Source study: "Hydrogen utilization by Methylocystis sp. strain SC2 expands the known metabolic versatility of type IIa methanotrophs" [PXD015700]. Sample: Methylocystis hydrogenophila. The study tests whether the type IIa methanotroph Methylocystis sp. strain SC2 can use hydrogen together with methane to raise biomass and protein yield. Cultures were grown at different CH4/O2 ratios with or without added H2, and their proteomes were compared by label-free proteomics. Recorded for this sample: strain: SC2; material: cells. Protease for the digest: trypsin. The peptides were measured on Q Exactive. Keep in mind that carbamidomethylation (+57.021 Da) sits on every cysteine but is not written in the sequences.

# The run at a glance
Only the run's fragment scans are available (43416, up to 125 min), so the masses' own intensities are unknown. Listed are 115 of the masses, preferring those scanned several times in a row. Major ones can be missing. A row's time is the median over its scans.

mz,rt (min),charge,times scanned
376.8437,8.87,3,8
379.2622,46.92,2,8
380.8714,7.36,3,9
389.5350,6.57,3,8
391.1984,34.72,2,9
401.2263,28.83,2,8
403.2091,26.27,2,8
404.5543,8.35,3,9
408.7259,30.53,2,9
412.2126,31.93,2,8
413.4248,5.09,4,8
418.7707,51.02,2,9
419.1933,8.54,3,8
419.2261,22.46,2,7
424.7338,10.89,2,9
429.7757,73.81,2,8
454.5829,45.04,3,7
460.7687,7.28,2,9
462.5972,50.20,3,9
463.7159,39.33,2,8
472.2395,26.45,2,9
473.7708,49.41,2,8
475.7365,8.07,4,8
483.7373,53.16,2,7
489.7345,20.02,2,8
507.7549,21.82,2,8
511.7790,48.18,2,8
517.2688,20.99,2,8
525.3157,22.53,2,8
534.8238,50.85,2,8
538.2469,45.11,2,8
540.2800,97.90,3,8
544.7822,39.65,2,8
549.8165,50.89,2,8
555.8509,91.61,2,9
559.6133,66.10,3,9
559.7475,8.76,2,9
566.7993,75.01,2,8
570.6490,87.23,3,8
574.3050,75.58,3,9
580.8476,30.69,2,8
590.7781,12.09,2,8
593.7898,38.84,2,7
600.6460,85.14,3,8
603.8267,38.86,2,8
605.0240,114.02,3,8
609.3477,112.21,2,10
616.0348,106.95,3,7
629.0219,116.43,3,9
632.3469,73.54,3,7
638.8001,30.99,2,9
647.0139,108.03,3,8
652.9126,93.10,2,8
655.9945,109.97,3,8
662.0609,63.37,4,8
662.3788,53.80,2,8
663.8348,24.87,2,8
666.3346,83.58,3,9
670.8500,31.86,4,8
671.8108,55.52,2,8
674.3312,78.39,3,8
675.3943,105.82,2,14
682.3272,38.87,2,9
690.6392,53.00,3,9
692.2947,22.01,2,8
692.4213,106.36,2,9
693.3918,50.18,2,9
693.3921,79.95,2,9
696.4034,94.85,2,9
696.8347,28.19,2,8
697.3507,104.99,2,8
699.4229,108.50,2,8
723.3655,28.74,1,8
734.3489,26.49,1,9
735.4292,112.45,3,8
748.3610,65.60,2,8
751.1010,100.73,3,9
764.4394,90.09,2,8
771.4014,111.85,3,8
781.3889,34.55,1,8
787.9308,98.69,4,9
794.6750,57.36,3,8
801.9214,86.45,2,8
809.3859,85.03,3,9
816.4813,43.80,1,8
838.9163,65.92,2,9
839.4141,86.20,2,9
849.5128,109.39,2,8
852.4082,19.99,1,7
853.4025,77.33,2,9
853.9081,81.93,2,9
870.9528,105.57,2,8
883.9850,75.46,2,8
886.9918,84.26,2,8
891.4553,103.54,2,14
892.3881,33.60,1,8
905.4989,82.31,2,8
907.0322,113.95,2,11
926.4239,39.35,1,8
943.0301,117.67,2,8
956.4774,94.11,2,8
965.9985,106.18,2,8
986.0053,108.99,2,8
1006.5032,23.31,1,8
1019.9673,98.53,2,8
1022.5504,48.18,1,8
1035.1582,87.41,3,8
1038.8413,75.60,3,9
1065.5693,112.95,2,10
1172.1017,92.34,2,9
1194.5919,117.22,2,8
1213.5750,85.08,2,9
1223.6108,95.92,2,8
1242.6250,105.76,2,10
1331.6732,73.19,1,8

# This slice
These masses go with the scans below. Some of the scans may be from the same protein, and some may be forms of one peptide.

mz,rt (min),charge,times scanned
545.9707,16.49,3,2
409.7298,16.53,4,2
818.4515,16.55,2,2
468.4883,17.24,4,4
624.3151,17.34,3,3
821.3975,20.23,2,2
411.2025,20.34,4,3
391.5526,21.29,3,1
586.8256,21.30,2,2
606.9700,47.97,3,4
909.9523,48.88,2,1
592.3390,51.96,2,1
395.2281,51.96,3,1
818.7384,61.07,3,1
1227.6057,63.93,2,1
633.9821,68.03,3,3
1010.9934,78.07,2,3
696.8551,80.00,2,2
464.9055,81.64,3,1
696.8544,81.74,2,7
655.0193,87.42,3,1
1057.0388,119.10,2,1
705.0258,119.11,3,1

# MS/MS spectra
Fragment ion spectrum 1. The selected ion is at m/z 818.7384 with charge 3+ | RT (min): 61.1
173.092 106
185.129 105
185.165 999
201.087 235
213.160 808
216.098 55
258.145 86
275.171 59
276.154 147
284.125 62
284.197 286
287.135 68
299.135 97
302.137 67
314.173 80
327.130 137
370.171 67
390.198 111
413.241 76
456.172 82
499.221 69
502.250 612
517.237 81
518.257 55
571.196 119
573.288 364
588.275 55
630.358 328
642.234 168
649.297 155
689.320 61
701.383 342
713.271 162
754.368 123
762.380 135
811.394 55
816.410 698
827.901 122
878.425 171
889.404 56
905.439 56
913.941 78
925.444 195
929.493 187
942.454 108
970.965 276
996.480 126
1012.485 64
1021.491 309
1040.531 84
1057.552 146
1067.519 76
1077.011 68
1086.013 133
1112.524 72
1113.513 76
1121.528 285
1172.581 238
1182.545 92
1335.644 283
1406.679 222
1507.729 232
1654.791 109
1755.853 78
Putative peptide: VLAETGGATFTAYDQIDKAPEEK - near certain, 99%
Assigned peaks:
185.165  a2
213.160  b2
816.410  y7
502.250  y4
573.288  y5
701.383  y6
1021.491  y19 2+
284.197  b3
1121.528  y21 2+
1335.644  y11
970.965  y18 2+
1172.581  y10
201.087  AE internal
1507.729  y13
1406.679  y12
929.493  y8
878.425  y15 2+
276.154  y2
1057.552  y9
1086.013  y20 2+
754.368  y13 2+
827.901  y14 2+
1654.791  y14
942.454  y17 2+
173.092  AT internal
185.129  LA internal
258.145  y2-H2O
1040.531  y9-NH3
314.173  LAE internal
1755.853  y15
913.941  y16 2+
413.241  b4
1112.524  y21-H2O 2+
1077.011  y20-H2O 2+
287.135  TGGA internal
302.137  AET internal
1012.485  y19-H2O 2+
284.125  AET-H2O internal
905.439  y16-NH3 2+
216.098  TGG internal

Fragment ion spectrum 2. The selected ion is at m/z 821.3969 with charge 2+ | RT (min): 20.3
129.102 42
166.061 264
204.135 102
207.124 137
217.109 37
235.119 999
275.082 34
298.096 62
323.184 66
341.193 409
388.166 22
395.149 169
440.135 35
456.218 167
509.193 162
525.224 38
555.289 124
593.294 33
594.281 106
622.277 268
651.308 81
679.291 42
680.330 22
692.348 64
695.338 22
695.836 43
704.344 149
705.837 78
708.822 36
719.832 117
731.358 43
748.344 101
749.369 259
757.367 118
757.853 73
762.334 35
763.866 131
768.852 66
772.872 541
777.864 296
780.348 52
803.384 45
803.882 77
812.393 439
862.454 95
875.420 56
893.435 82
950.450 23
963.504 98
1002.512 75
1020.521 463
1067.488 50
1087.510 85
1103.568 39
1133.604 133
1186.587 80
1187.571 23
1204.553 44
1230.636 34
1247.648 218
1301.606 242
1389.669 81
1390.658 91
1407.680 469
Putative peptide: PHCNIGTIGHVDHGK - near certain, 99%
Assigned peaks:
235.119  b2
772.872  y14 2+
1407.680  y13
1020.521  y10
812.393  p-H2O 2+
341.193  y3
622.277  b5
749.369  y7
1301.606  b12
1247.648  y12
395.149  b3
456.218  y4
509.193  b4
704.344  y13 2+
207.124  a2
1133.604  y11
763.866  y14-H2O 2+
555.289  y5
719.832  b13 2+
594.281  a5
204.135  y2
748.344  b14 2+
963.504  y9
862.454  y8
1390.658  y13-NH3
1087.510  b10
893.435  b8
1389.669  y13-H2O
651.308  b12 2+
1186.587  b11
1002.512  y10-H2O
323.184  y3-H2O
692.348  y6
298.096  HC internal
875.420  b8-H2O
780.348  b7
695.836  y13-NH3 2+
731.358  y7-H2O
129.102  y1-H2O
525.224  HCNI internal
217.109  b2-H2O
762.334  b7-H2O
275.082  CN internal
950.450  b9
695.338  y13-H2O 2+
388.166  CNI internal

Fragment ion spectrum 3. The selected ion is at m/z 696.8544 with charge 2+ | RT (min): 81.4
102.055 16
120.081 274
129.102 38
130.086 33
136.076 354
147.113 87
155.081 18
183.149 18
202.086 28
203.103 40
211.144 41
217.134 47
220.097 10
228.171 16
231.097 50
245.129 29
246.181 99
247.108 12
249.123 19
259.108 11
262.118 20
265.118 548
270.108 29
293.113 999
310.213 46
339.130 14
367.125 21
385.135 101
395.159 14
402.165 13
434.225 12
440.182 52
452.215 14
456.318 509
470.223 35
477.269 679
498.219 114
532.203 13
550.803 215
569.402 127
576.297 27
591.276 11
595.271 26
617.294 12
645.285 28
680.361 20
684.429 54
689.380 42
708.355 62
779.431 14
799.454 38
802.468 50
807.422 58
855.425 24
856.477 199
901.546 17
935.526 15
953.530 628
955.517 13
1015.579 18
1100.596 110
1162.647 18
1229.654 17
Putative peptide: unidentified

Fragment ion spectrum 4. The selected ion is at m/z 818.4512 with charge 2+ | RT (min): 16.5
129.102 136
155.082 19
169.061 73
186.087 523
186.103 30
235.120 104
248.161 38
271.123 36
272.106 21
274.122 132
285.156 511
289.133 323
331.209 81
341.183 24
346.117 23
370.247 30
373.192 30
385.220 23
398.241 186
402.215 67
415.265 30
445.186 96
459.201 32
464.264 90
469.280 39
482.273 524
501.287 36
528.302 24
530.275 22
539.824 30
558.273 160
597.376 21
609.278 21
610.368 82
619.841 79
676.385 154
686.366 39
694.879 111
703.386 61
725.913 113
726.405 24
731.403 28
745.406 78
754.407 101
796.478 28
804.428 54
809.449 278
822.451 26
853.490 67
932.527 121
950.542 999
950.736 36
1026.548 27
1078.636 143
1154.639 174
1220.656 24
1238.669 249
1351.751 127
Putative peptide: GQVLCKPGSVKPHTK - near certain, 99%
Assigned peaks:
950.542  y9
482.273  y4
186.087  b2
285.156  b3
289.133  CK internal
809.449  p-H2O 2+
1238.669  y11
398.241  b4
1154.639  b11
558.273  b5
676.385  y12 2+
1078.636  y10
129.102  y1-H2O
274.122  LC internal
1351.751  y12
932.527  y9-H2O
725.913  y13 2+
694.879  b13 2+
235.120  PH internal
464.264  y4-H2O
610.368  y5
619.841  y11 2+
745.406  b14 2+
169.061  b2-NH3
853.490  y8
402.215  LCK internal
686.366  b6
469.280  PGSVK internal
248.161  y2
501.287  VLCK internal
539.824  y10 2+
370.247  a4
373.192  VLC internal
796.478  y7
1026.548  b10
1220.656  y11-H2O
341.183  PGSV internal
385.220  y3
530.275  a5
155.082  PG internal

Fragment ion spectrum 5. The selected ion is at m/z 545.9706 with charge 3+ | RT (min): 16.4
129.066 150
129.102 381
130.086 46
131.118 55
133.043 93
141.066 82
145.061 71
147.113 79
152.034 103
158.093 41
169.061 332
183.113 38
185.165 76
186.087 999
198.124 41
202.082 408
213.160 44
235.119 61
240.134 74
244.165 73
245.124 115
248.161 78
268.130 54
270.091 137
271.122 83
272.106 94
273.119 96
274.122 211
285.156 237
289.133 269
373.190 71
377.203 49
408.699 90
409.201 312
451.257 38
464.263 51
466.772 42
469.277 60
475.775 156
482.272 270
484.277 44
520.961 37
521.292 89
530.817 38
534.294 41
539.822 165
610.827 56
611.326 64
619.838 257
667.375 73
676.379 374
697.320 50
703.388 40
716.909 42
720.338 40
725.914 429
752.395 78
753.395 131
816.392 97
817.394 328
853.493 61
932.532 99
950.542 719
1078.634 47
The same neutral mass as scan 4, at another charge and at about the same time. The peaks in common include scan 4's y4, y8, y9, y10, y10 2+, y11 2+, y12 2+ and y13 2+.
Putative peptide: GQVLCKPGSVKPHTK - near certain, 99%
Assigned peaks:
186.087  b2
950.542  y9
725.914  y13 2+
129.102  y1-H2O
676.379  y12 2+
169.061  b2-NH3
482.272  y4
289.133  CK internal
619.838  y11 2+
285.156  b3
274.122  LC internal
539.822  y10 2+
475.775  y9 2+
932.532  y9-H2O
133.043  imm. C(cam)
147.113  y1
248.161  y2
185.165  VL-CO internal
667.375  y12-H2O 2+
373.190  VLC internal
145.061  GS internal
611.326  y11-NH3 2+
853.493  y8
235.119  PH internal
469.277  PGSVK internal
610.827  y11-H2O 2+
268.130  b3-NH3
464.263  y4-H2O
1078.634  y10
130.086  y1-NH3
213.160  VL internal
484.277  y13 3+
466.772  y9-H2O 2+
716.909  y13-H2O 2+
158.093  a2
451.257  y12 3+
530.817  y10-H2O 2+

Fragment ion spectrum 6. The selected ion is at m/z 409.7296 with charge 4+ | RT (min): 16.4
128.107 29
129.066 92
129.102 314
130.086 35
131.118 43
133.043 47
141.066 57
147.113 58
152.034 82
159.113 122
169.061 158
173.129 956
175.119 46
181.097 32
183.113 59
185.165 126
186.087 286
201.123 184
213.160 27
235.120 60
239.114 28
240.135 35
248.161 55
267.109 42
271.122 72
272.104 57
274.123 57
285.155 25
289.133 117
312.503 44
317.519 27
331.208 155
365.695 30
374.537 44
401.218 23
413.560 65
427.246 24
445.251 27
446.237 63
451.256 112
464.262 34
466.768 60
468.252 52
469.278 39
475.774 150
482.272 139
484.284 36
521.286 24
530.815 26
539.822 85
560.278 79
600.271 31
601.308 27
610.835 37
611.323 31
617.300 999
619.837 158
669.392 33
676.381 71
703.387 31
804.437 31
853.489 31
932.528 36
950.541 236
The same neutral mass as scan 5, at another charge and at about the same time. The peaks in common include scan 5's y4, y8, y9, y9 2+, y10 2+, y11 2+, y12 2+ and y12 3+.
Putative peptide: GQVLCKPGSVKPHTK - near certain, 99%
Assigned peaks:
129.102  y1-H2O
186.087  b2
950.541  y9
619.837  y11 2+
169.061  b2-NH3
475.774  y9 2+
482.272  y4
451.256  y12 3+
539.822  y10 2+
676.381  y12 2+
413.560  y11 3+
466.768  y9-H2O 2+
147.113  y1
248.161  y2
133.043  imm. C(cam)
469.278  PGSVK internal
610.835  y11-H2O 2+
932.528  y9-H2O
130.086  y1-NH3
464.262  y4-H2O
853.489  y8
611.323  y11-NH3 2+
317.519  y9 3+
530.815  y10-H2O 2+
285.155  b3
427.246  y8 2+

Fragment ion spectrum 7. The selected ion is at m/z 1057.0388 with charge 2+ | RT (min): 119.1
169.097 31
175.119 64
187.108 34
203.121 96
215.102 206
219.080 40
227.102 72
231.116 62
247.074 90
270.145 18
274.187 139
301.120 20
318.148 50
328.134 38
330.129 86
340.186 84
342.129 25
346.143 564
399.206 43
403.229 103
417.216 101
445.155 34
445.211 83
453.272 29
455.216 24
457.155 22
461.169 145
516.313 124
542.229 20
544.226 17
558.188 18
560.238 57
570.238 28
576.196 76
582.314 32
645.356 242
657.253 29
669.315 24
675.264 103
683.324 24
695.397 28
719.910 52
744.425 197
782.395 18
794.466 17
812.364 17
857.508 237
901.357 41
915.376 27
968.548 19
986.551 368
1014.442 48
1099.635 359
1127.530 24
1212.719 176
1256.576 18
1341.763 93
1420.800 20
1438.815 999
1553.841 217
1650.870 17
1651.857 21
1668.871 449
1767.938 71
Putative peptide: VDMVDDPELLELVELEVR - near certain, 99%
Assigned peaks:
1438.815  y12
346.143  b3
1668.871  y14
986.551  y8
1099.635  y9
645.356  y5
857.508  y7
1553.841  y13
215.102  b2
744.425  y6
1212.719  y10
461.169  DMVD internal
274.187  y2
516.313  y4
675.264  b6
403.229  y3
417.216  a4
203.121  MV-CO internal
1341.763  y11
247.074  DM internal
330.129  VDD internal
340.186  PEL internal
445.211  b4
227.102  PE internal
1767.938  y15
175.119  y1
231.116  MV internal
560.238  b5
719.910  y12 2+
318.148  a3
1014.442  b9
901.357  b8
219.080  DM-CO internal
328.134  b3-H2O
187.108  a2
582.314  PELLE internal
657.253  b6-H2O
453.272  PELL internal
695.397  PELLEL internal
342.129  DPE internal
1127.530  b10
455.216  DPEL internal
457.155  DDPE internal
1420.800  y12-H2O
542.229  b5-H2O
968.548  y8-H2O
1256.576  b11
1650.870  y14-H2O

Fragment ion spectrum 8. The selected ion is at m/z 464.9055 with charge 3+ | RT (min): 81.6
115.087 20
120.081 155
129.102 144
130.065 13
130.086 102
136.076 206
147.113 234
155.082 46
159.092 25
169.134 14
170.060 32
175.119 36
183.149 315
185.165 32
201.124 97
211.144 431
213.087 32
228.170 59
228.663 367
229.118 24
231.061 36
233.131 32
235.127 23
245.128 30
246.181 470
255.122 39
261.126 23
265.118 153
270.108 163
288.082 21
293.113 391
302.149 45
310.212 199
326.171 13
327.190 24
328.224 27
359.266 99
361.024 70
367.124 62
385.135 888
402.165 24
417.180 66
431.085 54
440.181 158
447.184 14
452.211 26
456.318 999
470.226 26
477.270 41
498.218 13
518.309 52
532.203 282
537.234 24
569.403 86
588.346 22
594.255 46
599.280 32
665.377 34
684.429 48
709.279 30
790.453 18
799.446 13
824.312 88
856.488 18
Putative peptide: no peptide assigned

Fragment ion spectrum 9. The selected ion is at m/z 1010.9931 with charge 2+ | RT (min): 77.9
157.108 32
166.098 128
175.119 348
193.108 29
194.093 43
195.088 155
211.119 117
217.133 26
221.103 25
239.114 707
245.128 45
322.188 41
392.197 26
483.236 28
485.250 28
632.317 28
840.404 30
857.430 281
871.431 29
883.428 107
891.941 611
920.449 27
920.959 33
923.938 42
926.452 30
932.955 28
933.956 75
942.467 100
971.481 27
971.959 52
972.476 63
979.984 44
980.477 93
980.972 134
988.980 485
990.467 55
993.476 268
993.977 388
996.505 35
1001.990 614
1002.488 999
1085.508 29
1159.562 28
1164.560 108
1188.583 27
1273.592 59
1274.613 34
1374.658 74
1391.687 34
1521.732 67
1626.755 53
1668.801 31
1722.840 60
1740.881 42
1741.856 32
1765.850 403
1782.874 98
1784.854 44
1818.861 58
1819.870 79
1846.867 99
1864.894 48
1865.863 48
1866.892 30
Putative peptide: HTPFFTNYRPQFYFR - near certain, 99%
Assigned peaks:
1002.488  p-NH3 2+
239.114  b2
1001.990  p-H2O 2+
891.941  y13 2+
1765.850  y13-NH3
175.119  y1
857.430  y6
211.119  a2
1164.560  b9
883.428  y13-NH3 2+
942.467  y14 2+
1846.867  b14
1782.874  y13
933.956  y14-NH3 2+
1374.658  y10-NH3
1521.732  y11-NH3
245.128  PF internal
923.938  b14 2+
322.188  y2
996.505  y7-NH3
1391.687  y10
157.108  y1-H2O
1668.801  y12-NH3
1866.892  y14-NH3
840.404  y6-NH3
632.317  y4
485.250  y3
1159.562  y8-NH3
483.236  b4
392.197  PFF internal
217.133  PF-CO internal
221.103  b2-H2O

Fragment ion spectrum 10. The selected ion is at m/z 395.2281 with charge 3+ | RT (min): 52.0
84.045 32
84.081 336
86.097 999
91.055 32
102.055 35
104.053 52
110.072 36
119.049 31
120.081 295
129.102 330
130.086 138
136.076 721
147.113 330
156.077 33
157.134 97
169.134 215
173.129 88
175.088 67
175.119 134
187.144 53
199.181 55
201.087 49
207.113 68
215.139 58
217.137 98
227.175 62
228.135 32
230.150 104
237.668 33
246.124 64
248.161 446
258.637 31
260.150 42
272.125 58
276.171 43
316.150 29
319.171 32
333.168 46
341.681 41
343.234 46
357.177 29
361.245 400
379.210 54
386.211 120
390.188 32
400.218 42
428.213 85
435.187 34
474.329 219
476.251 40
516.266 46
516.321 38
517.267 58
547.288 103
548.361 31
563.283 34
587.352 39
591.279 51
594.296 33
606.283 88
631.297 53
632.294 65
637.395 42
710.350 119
Putative peptide: FKAEAYILTK - near certain, 99%
Assigned peaks:
86.097  imm. L/I
136.076  imm. Y
248.161  y2
361.245  y3
84.081  imm. K-NH3
147.113  y1
129.102  y1-H2O
120.081  imm. F
474.329  y4
130.086  y1-NH3
710.350  b6
230.150  y2-H2O
547.288  b5
227.175  IL internal
272.125  AEA internal
215.139  LT internal
199.181  IL-CO internal
187.144  LT-CO internal
201.087  AE internal
343.234  y3-H2O
276.171  b2
400.218  KAEA internal
637.395  y5
476.251  b4
102.055  imm. E
435.187  AEAY internal
237.668  y4 2+
84.045  imm. E-H2O

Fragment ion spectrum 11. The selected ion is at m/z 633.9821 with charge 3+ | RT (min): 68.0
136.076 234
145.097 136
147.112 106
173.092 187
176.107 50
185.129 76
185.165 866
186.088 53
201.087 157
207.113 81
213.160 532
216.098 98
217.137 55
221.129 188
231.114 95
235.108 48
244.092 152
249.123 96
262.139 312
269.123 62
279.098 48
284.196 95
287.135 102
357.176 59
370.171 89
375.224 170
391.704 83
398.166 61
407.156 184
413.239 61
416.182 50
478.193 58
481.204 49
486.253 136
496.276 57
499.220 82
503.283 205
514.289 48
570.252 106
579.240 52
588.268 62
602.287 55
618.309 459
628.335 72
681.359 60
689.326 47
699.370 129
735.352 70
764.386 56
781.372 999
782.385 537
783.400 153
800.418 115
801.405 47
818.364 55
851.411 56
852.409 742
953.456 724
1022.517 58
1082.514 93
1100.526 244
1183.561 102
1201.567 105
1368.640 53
Compared with scan 1, this peptide measures about 554.27 Da lighter. The peaks in common include that scan's b2, b3 and b4. Shifted by that mass: scan 1's y6 to 147.112 (y1 here), y7 to 262.139 (y2 here), y8 to 375.224 (y3 here), y9 to 503.283 (y4 here), y10 to 618.309 (y5 here).
Putative peptide: VLAETGGATFTAYDQIDK - near certain, 99%
Assigned peaks:
781.372  y6
185.165  a2
852.409  y7
953.456  y8
213.160  b2
618.309  y5
262.139  y2
1100.526  y9
136.076  imm. Y
503.283  y4
221.129  TF-CO internal
173.092  AT internal
407.156  YDQ internal
375.224  y3
201.087  AE internal
244.092  DQ internal
145.097  AT-CO internal
486.253  y4-NH3
699.370  b8
800.418  b9
147.112  y1
1201.567  y10
287.135  TGGA internal
1183.561  y10-H2O
216.098  TGG internal
249.123  TF internal
231.114  TF-H2O internal
284.196  b3
1082.514  y9-H2O
207.113  AY-CO internal
185.129  LA internal
628.335  b7
735.352  y14-H2O 2+
413.239  b4
681.359  b8-H2O
357.176  DQI internal
478.193  AYDQ internal
496.276  b5-H2O
1368.640  y13-H2O
186.088  GGA internal
514.289  b5
279.098  YD internal
235.108  AY internal

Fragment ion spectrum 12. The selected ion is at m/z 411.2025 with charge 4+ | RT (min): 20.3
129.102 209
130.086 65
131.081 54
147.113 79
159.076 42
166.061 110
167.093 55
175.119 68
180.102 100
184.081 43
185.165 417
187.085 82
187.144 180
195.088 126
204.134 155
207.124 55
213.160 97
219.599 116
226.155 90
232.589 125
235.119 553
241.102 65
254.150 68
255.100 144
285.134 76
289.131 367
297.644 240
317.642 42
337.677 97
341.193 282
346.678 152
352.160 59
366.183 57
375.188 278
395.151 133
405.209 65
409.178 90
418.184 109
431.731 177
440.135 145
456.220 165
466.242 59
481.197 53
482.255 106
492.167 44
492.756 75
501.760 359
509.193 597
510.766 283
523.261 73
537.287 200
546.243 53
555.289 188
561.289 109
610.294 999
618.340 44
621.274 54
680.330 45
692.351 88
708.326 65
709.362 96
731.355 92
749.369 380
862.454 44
Same neutral mass as scan 2, in a different charge state and at about the same time. Recurring here: that scan's b4, y2, y3, y4, y5, y6, y7 and y8.
Putative peptide: PHCNIGTIGHVDHGK - near certain, 99%
Assigned peaks:
509.193  b4
235.119  b2
749.369  y7
501.760  y10-H2O 2+
510.766  y10 2+
341.193  y3
375.188  y7 2+
129.102  y1-H2O
555.289  y5
431.731  y8 2+
456.220  y4
204.134  y2
346.678  y6 2+
255.100  b4 2+
395.151  b3
195.088  GH internal
482.255  y9 2+
731.355  y7-H2O
692.351  y6
147.113  y1
130.086  y1-NH3
352.160  HVD internal
366.183  y7-H2O 2+
167.093  GH-CO internal
207.124  a2
131.081  GT-CO internal
481.197  a4
492.167  b4-NH3
862.454  y8
159.076  GT internal

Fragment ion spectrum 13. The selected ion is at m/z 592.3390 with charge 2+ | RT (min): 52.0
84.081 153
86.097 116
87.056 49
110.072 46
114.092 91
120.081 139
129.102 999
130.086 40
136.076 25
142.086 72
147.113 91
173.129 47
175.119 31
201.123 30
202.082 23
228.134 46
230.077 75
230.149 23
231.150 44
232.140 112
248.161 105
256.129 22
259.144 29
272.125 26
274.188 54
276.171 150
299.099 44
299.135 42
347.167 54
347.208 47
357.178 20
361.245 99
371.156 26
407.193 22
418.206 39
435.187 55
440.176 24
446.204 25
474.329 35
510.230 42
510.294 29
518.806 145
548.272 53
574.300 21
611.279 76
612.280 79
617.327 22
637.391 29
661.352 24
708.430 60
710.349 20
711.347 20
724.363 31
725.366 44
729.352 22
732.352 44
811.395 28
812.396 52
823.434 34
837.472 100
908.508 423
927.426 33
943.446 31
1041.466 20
The same neutral mass as scan 10, at another charge and at about the same time. The peaks in common include scan 10's b2, b6, y1, y2, y3, y4 and y5.
Putative peptide: FKAEAYILTK - near certain, 99%
Assigned peaks:
129.102  y1-H2O
908.508  y8
84.081  imm. K-NH3
276.171  b2
518.806  y9 2+
120.081  imm. F
86.097  imm. L/I
248.161  y2
837.472  y7
361.245  y3
147.113  y1
708.430  y6
435.187  AEAY internal
347.167  b6-NH3 2+
347.208  b3
130.086  y1-NH3
474.329  y4
823.434  b7
259.144  b2-NH3
510.294  y9-NH3 2+
637.391  y5
272.125  AEA internal
136.076  imm. Y
230.149  y2-H2O
710.349  b6

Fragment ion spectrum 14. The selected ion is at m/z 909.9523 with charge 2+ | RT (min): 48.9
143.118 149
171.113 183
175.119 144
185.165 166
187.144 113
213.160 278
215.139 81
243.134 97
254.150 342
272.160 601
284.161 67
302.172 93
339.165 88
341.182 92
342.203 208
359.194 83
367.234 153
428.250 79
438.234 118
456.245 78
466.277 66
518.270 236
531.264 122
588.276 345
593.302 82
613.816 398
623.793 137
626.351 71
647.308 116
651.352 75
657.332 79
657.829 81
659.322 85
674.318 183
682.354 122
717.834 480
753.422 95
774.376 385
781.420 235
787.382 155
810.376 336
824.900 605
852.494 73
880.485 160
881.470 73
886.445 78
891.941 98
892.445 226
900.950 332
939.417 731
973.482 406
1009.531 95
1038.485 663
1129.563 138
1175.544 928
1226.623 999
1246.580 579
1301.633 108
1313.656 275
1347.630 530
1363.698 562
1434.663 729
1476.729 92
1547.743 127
Putative peptide: GITISTAHVEYETQNR - near certain, 99%
Assigned peaks:
1175.544  y9
939.417  y7
1434.663  y12
1038.485  y8
824.900  y14 2+
272.160  b3
1246.580  y10
1347.630  y11
717.834  y12 2+
774.376  y13 2+
588.276  y9 2+
254.150  b3-H2O
810.376  y6
900.950  p-H2O 2+
518.270  y4
781.420  b8
674.318  y11 2+
171.113  b2
880.485  b9
367.234  b4-H2O
143.118  a2
175.119  y1
623.793  y10 2+
1547.743  y13
647.308  y5
187.144  IT-CO internal
1301.633  b12
753.422  a8
1009.531  b10
302.172  TIS internal
215.139  IT internal
852.494  a9
626.351  b7-H2O
284.161  TIS-H2O internal
Probably co-isolated: VLEYSPGVSVQQGNNAR (2+, m/z 909.46): b2 213.160, b3 342.203, y5 531.264, y6 659.322, y7 787.382, y8 886.445, y9 973.482, y11 1129.563, y12 1226.623, y13 1313.656

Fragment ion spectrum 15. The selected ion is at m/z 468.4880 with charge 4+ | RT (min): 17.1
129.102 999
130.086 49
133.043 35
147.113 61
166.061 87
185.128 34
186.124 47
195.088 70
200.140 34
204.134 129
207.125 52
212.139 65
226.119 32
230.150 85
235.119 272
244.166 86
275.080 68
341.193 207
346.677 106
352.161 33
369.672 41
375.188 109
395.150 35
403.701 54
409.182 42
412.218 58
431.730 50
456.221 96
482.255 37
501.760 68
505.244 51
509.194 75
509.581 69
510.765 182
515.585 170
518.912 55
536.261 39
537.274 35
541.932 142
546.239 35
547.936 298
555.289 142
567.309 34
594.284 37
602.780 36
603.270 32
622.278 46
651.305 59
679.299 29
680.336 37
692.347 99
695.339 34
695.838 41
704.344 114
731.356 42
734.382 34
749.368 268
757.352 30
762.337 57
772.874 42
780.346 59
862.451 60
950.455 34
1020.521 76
Relative to scan 12, the neutral mass is about 229.14 Da heavier. Shared peaks include that scan's y6, y6 2+, y7, y7 2+, y8, y8 2+, y9 2+ and y10 2+. Moved by the same mass, divided by the ion's charge: scan 12's b4 2+ to 369.672 (b6 2+ here).
Putative peptide: TKPHCNIGTIGHVDHGK - near certain, 99%
Assigned peaks:
129.102  y1-H2O
547.936  y15 3+
235.119  PH internal
749.368  y7
341.193  y3
510.765  y10 2+
515.585  y14 3+
555.289  y5
204.134  y2
704.344  y13 2+
375.188  y7 2+
346.677  y6 2+
692.347  y6
456.221  y4
230.150  b2
1020.521  y10
509.194  PHCN internal
195.088  GH internal
275.080  CN internal
501.760  y10-H2O 2+
212.139  b2-H2O
147.113  y1
862.451  y8
207.125  PH-CO internal
505.244  b9 2+
431.730  y8 2+
130.086  y1-NH3
186.124  y2-H2O
622.278  PHCNI internal
409.182  GHVD internal
772.874  y14 2+
731.356  y7-H2O
369.672  b6 2+
695.838  y13-NH3 2+
482.255  y9 2+
395.150  PHC internal
133.043  imm. C(cam)
537.274  y5-H2O
567.309  y11 2+
695.339  y13-H2O 2+
352.161  HVD internal
679.299  PHCNIG internal

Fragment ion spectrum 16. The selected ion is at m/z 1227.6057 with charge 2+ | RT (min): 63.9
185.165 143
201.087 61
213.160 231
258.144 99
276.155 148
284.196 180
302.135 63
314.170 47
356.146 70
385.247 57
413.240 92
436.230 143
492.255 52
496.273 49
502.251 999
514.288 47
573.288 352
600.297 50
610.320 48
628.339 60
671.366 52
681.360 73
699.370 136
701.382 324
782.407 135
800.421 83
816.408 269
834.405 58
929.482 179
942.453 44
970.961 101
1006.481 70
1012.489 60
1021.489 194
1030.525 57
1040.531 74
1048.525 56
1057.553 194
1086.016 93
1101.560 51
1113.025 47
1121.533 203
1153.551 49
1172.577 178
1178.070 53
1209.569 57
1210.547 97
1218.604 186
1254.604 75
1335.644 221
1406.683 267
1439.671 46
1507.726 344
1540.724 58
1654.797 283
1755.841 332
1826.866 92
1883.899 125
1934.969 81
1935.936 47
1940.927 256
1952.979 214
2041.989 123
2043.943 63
The same neutral mass as scan 1, in a different charge state, but 3 min later. Recurring here: scan 1's y13, y14, y15, y17 2+, y18 2+, y19 2+, y20 2+ and y21 2+.
Putative peptide: VLAETGGATFTAYDQIDKAPEEK - near certain, 99%
Assigned peaks:
502.251  y4
573.288  y5
1507.726  y13
1755.841  y15
701.382  y6
1654.797  y14
816.408  y7
1406.683  y12
1940.927  y18
213.160  b2
1335.644  y11
1952.979  b19
1121.533  y21 2+
1057.553  y9
1021.489  y19 2+
1218.604  p-H2O 2+
284.196  b3
1172.577  y10
276.155  y2
185.165  a2
699.370  b8
782.407  b9-H2O
1883.899  y17
2041.989  y19
970.961  y18 2+
258.144  y2-H2O
1086.016  y20 2+
413.240  b4
1826.866  y16
800.421  b9
1934.969  b19-H2O
1040.531  y9-NH3
681.360  b8-H2O
356.146  PEE internal
302.135  AET internal
201.087  AE internal
1012.489  y19-H2O 2+
1030.525  b11-H2O
385.247  a4
1048.525  b11
1178.070  y22 2+
1101.560  b12-H2O
496.273  b5-H2O
610.320  b7-H2O
1935.936  b19-NH3
1113.025  y21-NH3 2+
314.170  LAE internal
514.288  b5
942.453  y17 2+

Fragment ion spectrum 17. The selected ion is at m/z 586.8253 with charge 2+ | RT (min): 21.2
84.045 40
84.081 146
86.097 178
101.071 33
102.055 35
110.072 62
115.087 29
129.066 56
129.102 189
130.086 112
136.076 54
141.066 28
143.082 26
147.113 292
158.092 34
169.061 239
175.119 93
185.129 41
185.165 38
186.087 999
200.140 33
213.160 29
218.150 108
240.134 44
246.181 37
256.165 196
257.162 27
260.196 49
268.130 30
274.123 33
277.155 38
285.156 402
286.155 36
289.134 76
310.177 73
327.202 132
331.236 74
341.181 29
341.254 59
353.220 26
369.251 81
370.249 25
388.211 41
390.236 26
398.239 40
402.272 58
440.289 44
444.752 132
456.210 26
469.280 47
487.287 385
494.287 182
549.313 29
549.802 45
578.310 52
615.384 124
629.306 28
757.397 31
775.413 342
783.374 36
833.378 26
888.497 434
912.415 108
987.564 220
Against scan 4, this peptide measures about 463.25 Da lighter. Recurring here: scan 4's b2, b3 and b4. Moved by the same mass: that scan's y5 to 147.113 (y1 here), y8 to 390.236 (y4 here), y9 to 487.287 (y5 here), y10 to 615.384 (y6 here), y11 to 775.413 (y7 here).
Putative peptide: GQVLCKPGSVK - near certain, 99%
Assigned peaks:
186.087  b2
888.497  y8
285.156  b3
487.287  y5
775.413  y7
147.113  y1
169.061  b2-NH3
987.564  y9
129.102  y1-H2O
494.287  y9 2+
86.097  imm. L/I
84.081  imm. K-NH3
444.752  y8 2+
615.384  y6
130.086  y1-NH3
289.134  CK internal
578.310  p-NH3 2+
469.280  y5-H2O
549.802  y10-NH3 2+
388.211  y7 2+
398.239  b4
84.045  imm. Q-NH3
185.165  VL-CO internal
246.181  y2
158.092  a2
101.071  imm. Q
274.123  LC internal
757.397  y7-H2O
268.130  b3-NH3
549.313  y10-H2O 2+
341.181  PGSV internal
213.160  VL internal
257.162  a3
390.236  y4

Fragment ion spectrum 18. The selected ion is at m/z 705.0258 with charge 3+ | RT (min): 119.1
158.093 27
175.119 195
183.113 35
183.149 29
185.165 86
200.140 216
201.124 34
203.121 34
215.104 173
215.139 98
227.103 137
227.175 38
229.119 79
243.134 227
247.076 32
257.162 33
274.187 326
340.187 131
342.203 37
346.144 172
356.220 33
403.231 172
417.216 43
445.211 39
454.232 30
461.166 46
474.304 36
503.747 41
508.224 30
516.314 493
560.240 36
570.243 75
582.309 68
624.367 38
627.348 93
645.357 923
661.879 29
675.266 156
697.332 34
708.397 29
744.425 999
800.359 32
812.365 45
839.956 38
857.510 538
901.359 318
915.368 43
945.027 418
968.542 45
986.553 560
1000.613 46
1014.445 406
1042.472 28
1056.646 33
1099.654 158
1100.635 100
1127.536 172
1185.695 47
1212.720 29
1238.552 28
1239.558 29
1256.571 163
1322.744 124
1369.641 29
Same neutral mass as scan 7, in a different charge state and at about the same time. Recurring here: scan 7's y2, y3, y4, y5, y6, y7, y8 and y10.
Putative peptide: VDMVDDPELLELVELEVR - near certain, 99%
Assigned peaks:
744.425  y6
645.357  y5
986.553  y8
857.510  y7
516.314  y4
1014.445  b9
274.187  y2
901.359  b8
243.134  EL internal
175.119  y1
215.104  b2
346.144  b3
403.231  y3
1127.536  b10
1256.571  b11
675.266  b6
227.103  PE internal
340.187  PEL internal
215.139  EL-CO internal
627.348  y5-H2O
229.119  VE internal
968.542  y8-H2O
417.216  a4
445.211  b4
227.175  LL internal
342.203  ELV internal
560.240  b5
201.124  VE-CO internal
356.220  ELL internal
257.162  y2-NH3
247.076  DM internal
1212.720  y10
1239.558  b11-H2O isotope
1238.552  b11-H2O
158.093  y1-NH3

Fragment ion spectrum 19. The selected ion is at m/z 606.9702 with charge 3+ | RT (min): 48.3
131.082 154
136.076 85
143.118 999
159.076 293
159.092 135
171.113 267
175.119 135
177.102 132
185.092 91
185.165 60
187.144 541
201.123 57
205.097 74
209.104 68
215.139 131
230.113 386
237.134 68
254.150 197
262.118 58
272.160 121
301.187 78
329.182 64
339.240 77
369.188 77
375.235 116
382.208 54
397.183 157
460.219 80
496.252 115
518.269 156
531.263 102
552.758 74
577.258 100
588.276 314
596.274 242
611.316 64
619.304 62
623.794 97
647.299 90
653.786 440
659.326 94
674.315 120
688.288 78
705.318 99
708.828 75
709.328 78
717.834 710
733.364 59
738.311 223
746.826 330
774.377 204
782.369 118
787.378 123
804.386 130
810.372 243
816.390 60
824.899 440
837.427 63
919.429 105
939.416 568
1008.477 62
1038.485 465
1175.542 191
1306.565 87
The same neutral mass as scan 14, at another charge. The peaks in common include that scan's y8, y9, y9 2+, y10 2+, y11 2+, y12 2+, y13 2+ and y14 2+.
Putative peptide: GITISTAHVEYETQNR - near certain, 99%
Assigned peaks:
143.118  a2
717.834  y12 2+
939.416  y7
187.144  IT-CO internal
1038.485  y8
824.899  y14 2+
230.113  TQ internal
588.276  y9 2+
171.113  b2
810.372  y6
774.377  y13 2+
254.150  b3-H2O
1175.542  y9
397.183  STAH internal
518.269  y4
175.119  y1
215.139  IT internal
272.160  b3
674.315  y11 2+
623.794  y10 2+
136.076  imm. Y
709.328  y12-H2O 2+ isotope
708.828  y12-H2O 2+
209.104  AH internal
237.134  HV internal
816.390  y14-NH3 2+
201.123  IS internal
382.208  b8-H2O 2+
Probably co-isolated: GFGFVQSNDGGK (2+, m/z 606.79): b2 205.097, b3 262.118, y6 577.258, y7 705.318, y8 804.386, y10 1008.477

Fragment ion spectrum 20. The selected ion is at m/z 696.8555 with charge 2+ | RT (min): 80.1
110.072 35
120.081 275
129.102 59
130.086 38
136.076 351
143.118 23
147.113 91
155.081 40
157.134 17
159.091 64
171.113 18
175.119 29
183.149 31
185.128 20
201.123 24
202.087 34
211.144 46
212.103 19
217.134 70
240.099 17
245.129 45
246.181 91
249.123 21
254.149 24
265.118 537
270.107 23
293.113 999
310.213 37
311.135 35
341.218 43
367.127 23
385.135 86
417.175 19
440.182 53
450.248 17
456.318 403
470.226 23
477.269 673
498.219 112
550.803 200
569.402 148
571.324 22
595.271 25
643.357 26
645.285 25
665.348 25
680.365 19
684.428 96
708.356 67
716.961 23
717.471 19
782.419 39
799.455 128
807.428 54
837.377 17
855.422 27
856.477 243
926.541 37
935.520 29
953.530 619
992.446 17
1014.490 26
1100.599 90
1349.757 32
Putative peptide: unidentified

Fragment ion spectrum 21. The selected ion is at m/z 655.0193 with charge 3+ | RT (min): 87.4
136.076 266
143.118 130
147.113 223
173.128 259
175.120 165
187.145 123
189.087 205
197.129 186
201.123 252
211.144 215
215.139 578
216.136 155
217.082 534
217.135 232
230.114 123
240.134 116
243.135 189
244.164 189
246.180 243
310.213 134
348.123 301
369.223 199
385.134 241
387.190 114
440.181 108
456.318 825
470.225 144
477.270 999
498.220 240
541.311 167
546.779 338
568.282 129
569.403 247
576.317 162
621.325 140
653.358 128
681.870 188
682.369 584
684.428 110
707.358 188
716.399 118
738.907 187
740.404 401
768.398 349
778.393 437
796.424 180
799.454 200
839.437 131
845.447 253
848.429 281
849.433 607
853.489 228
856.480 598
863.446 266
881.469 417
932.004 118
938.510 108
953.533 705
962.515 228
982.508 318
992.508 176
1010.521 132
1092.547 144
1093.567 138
Putative peptide: ELLSKYD(+14.02)FPGDDIPIVK - very likely, 90%
Assigned peaks:
477.270  y9 2+
456.318  y4
953.533  y9
856.480  y8
215.139  a2
863.446  b7
136.076  imm. Y
845.447  b7-H2O
569.403  y5
246.180  y2
385.134  PGDD internal
498.220  PGDDI internal
147.113  y1
799.454  y7
243.135  b2
992.508  b8-H2O
310.213  PIV internal
1010.521  b8
716.399  b6-H2O
684.428  y6
440.181  YD(+14.02)F internal

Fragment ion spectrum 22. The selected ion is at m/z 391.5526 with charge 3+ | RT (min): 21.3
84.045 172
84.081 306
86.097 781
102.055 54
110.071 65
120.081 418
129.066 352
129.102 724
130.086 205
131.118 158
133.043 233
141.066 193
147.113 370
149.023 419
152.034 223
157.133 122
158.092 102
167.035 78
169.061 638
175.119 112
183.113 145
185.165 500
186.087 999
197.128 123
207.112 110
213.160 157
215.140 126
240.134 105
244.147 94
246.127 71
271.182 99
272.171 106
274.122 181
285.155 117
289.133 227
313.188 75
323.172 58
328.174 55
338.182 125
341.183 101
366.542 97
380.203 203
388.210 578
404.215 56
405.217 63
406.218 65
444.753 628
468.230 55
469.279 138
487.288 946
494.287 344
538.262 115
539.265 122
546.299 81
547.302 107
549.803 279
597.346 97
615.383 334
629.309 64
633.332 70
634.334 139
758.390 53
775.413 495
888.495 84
Same neutral mass as scan 17, in a different charge state and at about the same time. Shared peaks include scan 17's y1, y5, y6, y7, y7 2+, y8, y8 2+ and y9 2+.
Putative peptide: GQVLCKPGSVK - near certain, 99%
Assigned peaks:
186.087  b2
487.288  y5
86.097  imm. L/I
129.102  y1-H2O
169.061  b2-NH3
444.753  y8 2+
388.210  y7 2+
185.165  VL-CO internal
775.413  y7
147.113  y1
494.287  y9 2+
615.383  y6
84.081  imm. K-NH3
549.803  y10-NH3 2+
133.043  imm. C(cam)
289.133  CK internal
130.086  y1-NH3
274.122  LC internal
84.045  imm. Q-NH3
213.160  VL internal
469.279  y5-H2O
285.155  b3
158.092  a2
341.183  PGSV internal
244.147  y5 2+
888.495  y8
246.127  LC-CO internal
758.390  y7-NH3

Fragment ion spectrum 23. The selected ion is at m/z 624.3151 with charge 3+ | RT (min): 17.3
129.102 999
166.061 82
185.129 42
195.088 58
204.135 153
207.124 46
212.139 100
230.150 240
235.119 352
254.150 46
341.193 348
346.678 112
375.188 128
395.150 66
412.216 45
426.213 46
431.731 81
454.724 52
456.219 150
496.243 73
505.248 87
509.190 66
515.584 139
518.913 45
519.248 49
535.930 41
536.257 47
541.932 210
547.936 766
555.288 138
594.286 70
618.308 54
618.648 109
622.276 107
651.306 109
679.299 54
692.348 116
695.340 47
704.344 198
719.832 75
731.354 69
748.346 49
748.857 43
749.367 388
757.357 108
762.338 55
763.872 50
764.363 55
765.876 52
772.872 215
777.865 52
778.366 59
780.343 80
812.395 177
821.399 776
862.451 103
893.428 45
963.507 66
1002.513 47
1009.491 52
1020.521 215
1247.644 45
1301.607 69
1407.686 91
The same neutral mass as scan 15, at another charge and at about the same time. Shared peaks include that scan's y7 2+, y8, y8 2+, y10, y13 2+, y14 2+, y14 3+ and y15 3+.
Putative peptide: TKPHCNIGTIGHVDHGK - near certain, 99%
Assigned peaks:
129.102  y1-H2O
821.399  y15 2+
547.936  y15 3+
749.367  y7
235.119  PH internal
341.193  y3
230.150  b2
772.872  y14 2+
1020.521  y10
704.344  y13 2+
812.395  y15-H2O 2+
204.135  y2
456.219  y4
515.584  y14 3+
555.288  y5
375.188  y7 2+
692.348  y6
346.678  y6 2+
757.357  b14-NH3 2+
622.276  PHCNI internal
862.451  y8
212.139  b2-H2O
1407.686  y13
505.248  b9 2+
431.731  y8 2+
496.243  b9-H2O 2+
731.354  y7-H2O
395.150  PHC internal
509.190  PHCN internal
963.507  y9
195.088  GH internal
764.363  y14-NH3 2+
618.308  p-H2O 3+
679.299  PHCNIG internal
765.876  b14 2+
454.724  b8 2+
1009.491  b9
763.872  y14-H2O 2+
695.340  y13-H2O 2+
1002.513  y10-H2O
426.213  b7 2+
207.124  PH-CO internal
1247.644  y12

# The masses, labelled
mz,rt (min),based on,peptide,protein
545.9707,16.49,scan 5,GQVLCKPGSVKPHTK,Elongation factor Tu (A0A9W6GUG1)
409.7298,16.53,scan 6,GQVLCKPGSVKPHTK,Elongation factor Tu (A0A9W6GUG1)
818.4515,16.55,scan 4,GQVLCKPGSVKPHTK,Elongation factor Tu (A0A9W6GUG1)
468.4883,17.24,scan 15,TKPHCNIGTIGHVDHGK,Elongation factor Tu (A0A9W6GUG1)
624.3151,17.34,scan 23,TKPHCNIGTIGHVDHGK,Elongation factor Tu (A0A9W6GUG1)
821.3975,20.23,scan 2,PHCNIGTIGHVDHGK,Elongation factor Tu (A0A9W6GUG1)
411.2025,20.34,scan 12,PHCNIGTIGHVDHGK,Elongation factor Tu (A0A9W6GUG1)
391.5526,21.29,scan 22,GQVLCKPGSVK,Elongation factor Tu (A0A9W6GUG1)
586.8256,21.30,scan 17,GQVLCKPGSVK,Elongation factor Tu (A0A9W6GUG1)
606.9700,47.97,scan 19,GITISTAHVEYETQNR,Elongation factor Tu (A0A9W6GUG1)
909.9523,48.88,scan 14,GITISTAHVEYETQNR,Elongation factor Tu (A0A9W6GUG1)
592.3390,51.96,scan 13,FKAEAYILTK,Elongation factor Tu (A0A9W6GUG1)
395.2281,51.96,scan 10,FKAEAYILTK,Elongation factor Tu (A0A9W6GUG1)
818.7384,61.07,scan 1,VLAETGGATFTAYDQIDKAPEEK,Elongation factor Tu (A0A9W6GUG1)
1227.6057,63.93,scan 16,VLAETGGATFTAYDQIDKAPEEK,Elongation factor Tu (A0A9W6GUG1)
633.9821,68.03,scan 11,VLAETGGATFTAYDQIDK,Elongation factor Tu (A0A9W6GUG1)
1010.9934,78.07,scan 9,HTPFFTNYRPQFYFR,Elongation factor Tu (A0A9W6GUG1)
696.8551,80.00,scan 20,no label,-
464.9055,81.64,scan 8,no label,-
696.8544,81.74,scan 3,no label,-
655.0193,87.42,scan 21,ELLSKYD(+14.02)FPGDDIPIVK,Elongation factor Tu (A0A9W6GUG1)
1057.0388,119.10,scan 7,VDMVDDPELLELVELEVR,Elongation factor Tu (A0A9W6GUG1)
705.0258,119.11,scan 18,VDMVDDPELLELVELEVR,Elongation factor Tu (A0A9W6GUG1)

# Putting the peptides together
- Scans 1, 2, 4, 5, 6, 7, 9, 10, 11, 12, 13, 14, 15, 16, 17, 18, 19, 21, 22 and 23: 11 peptides of Elongation factor Tu (tuf_1, A0A9W6GUG1, Methylocystis echinoides). These scans cover residues 9-25, 35-57, 60-75, 138-172, 292-316 and 322-336 of its 396 residues.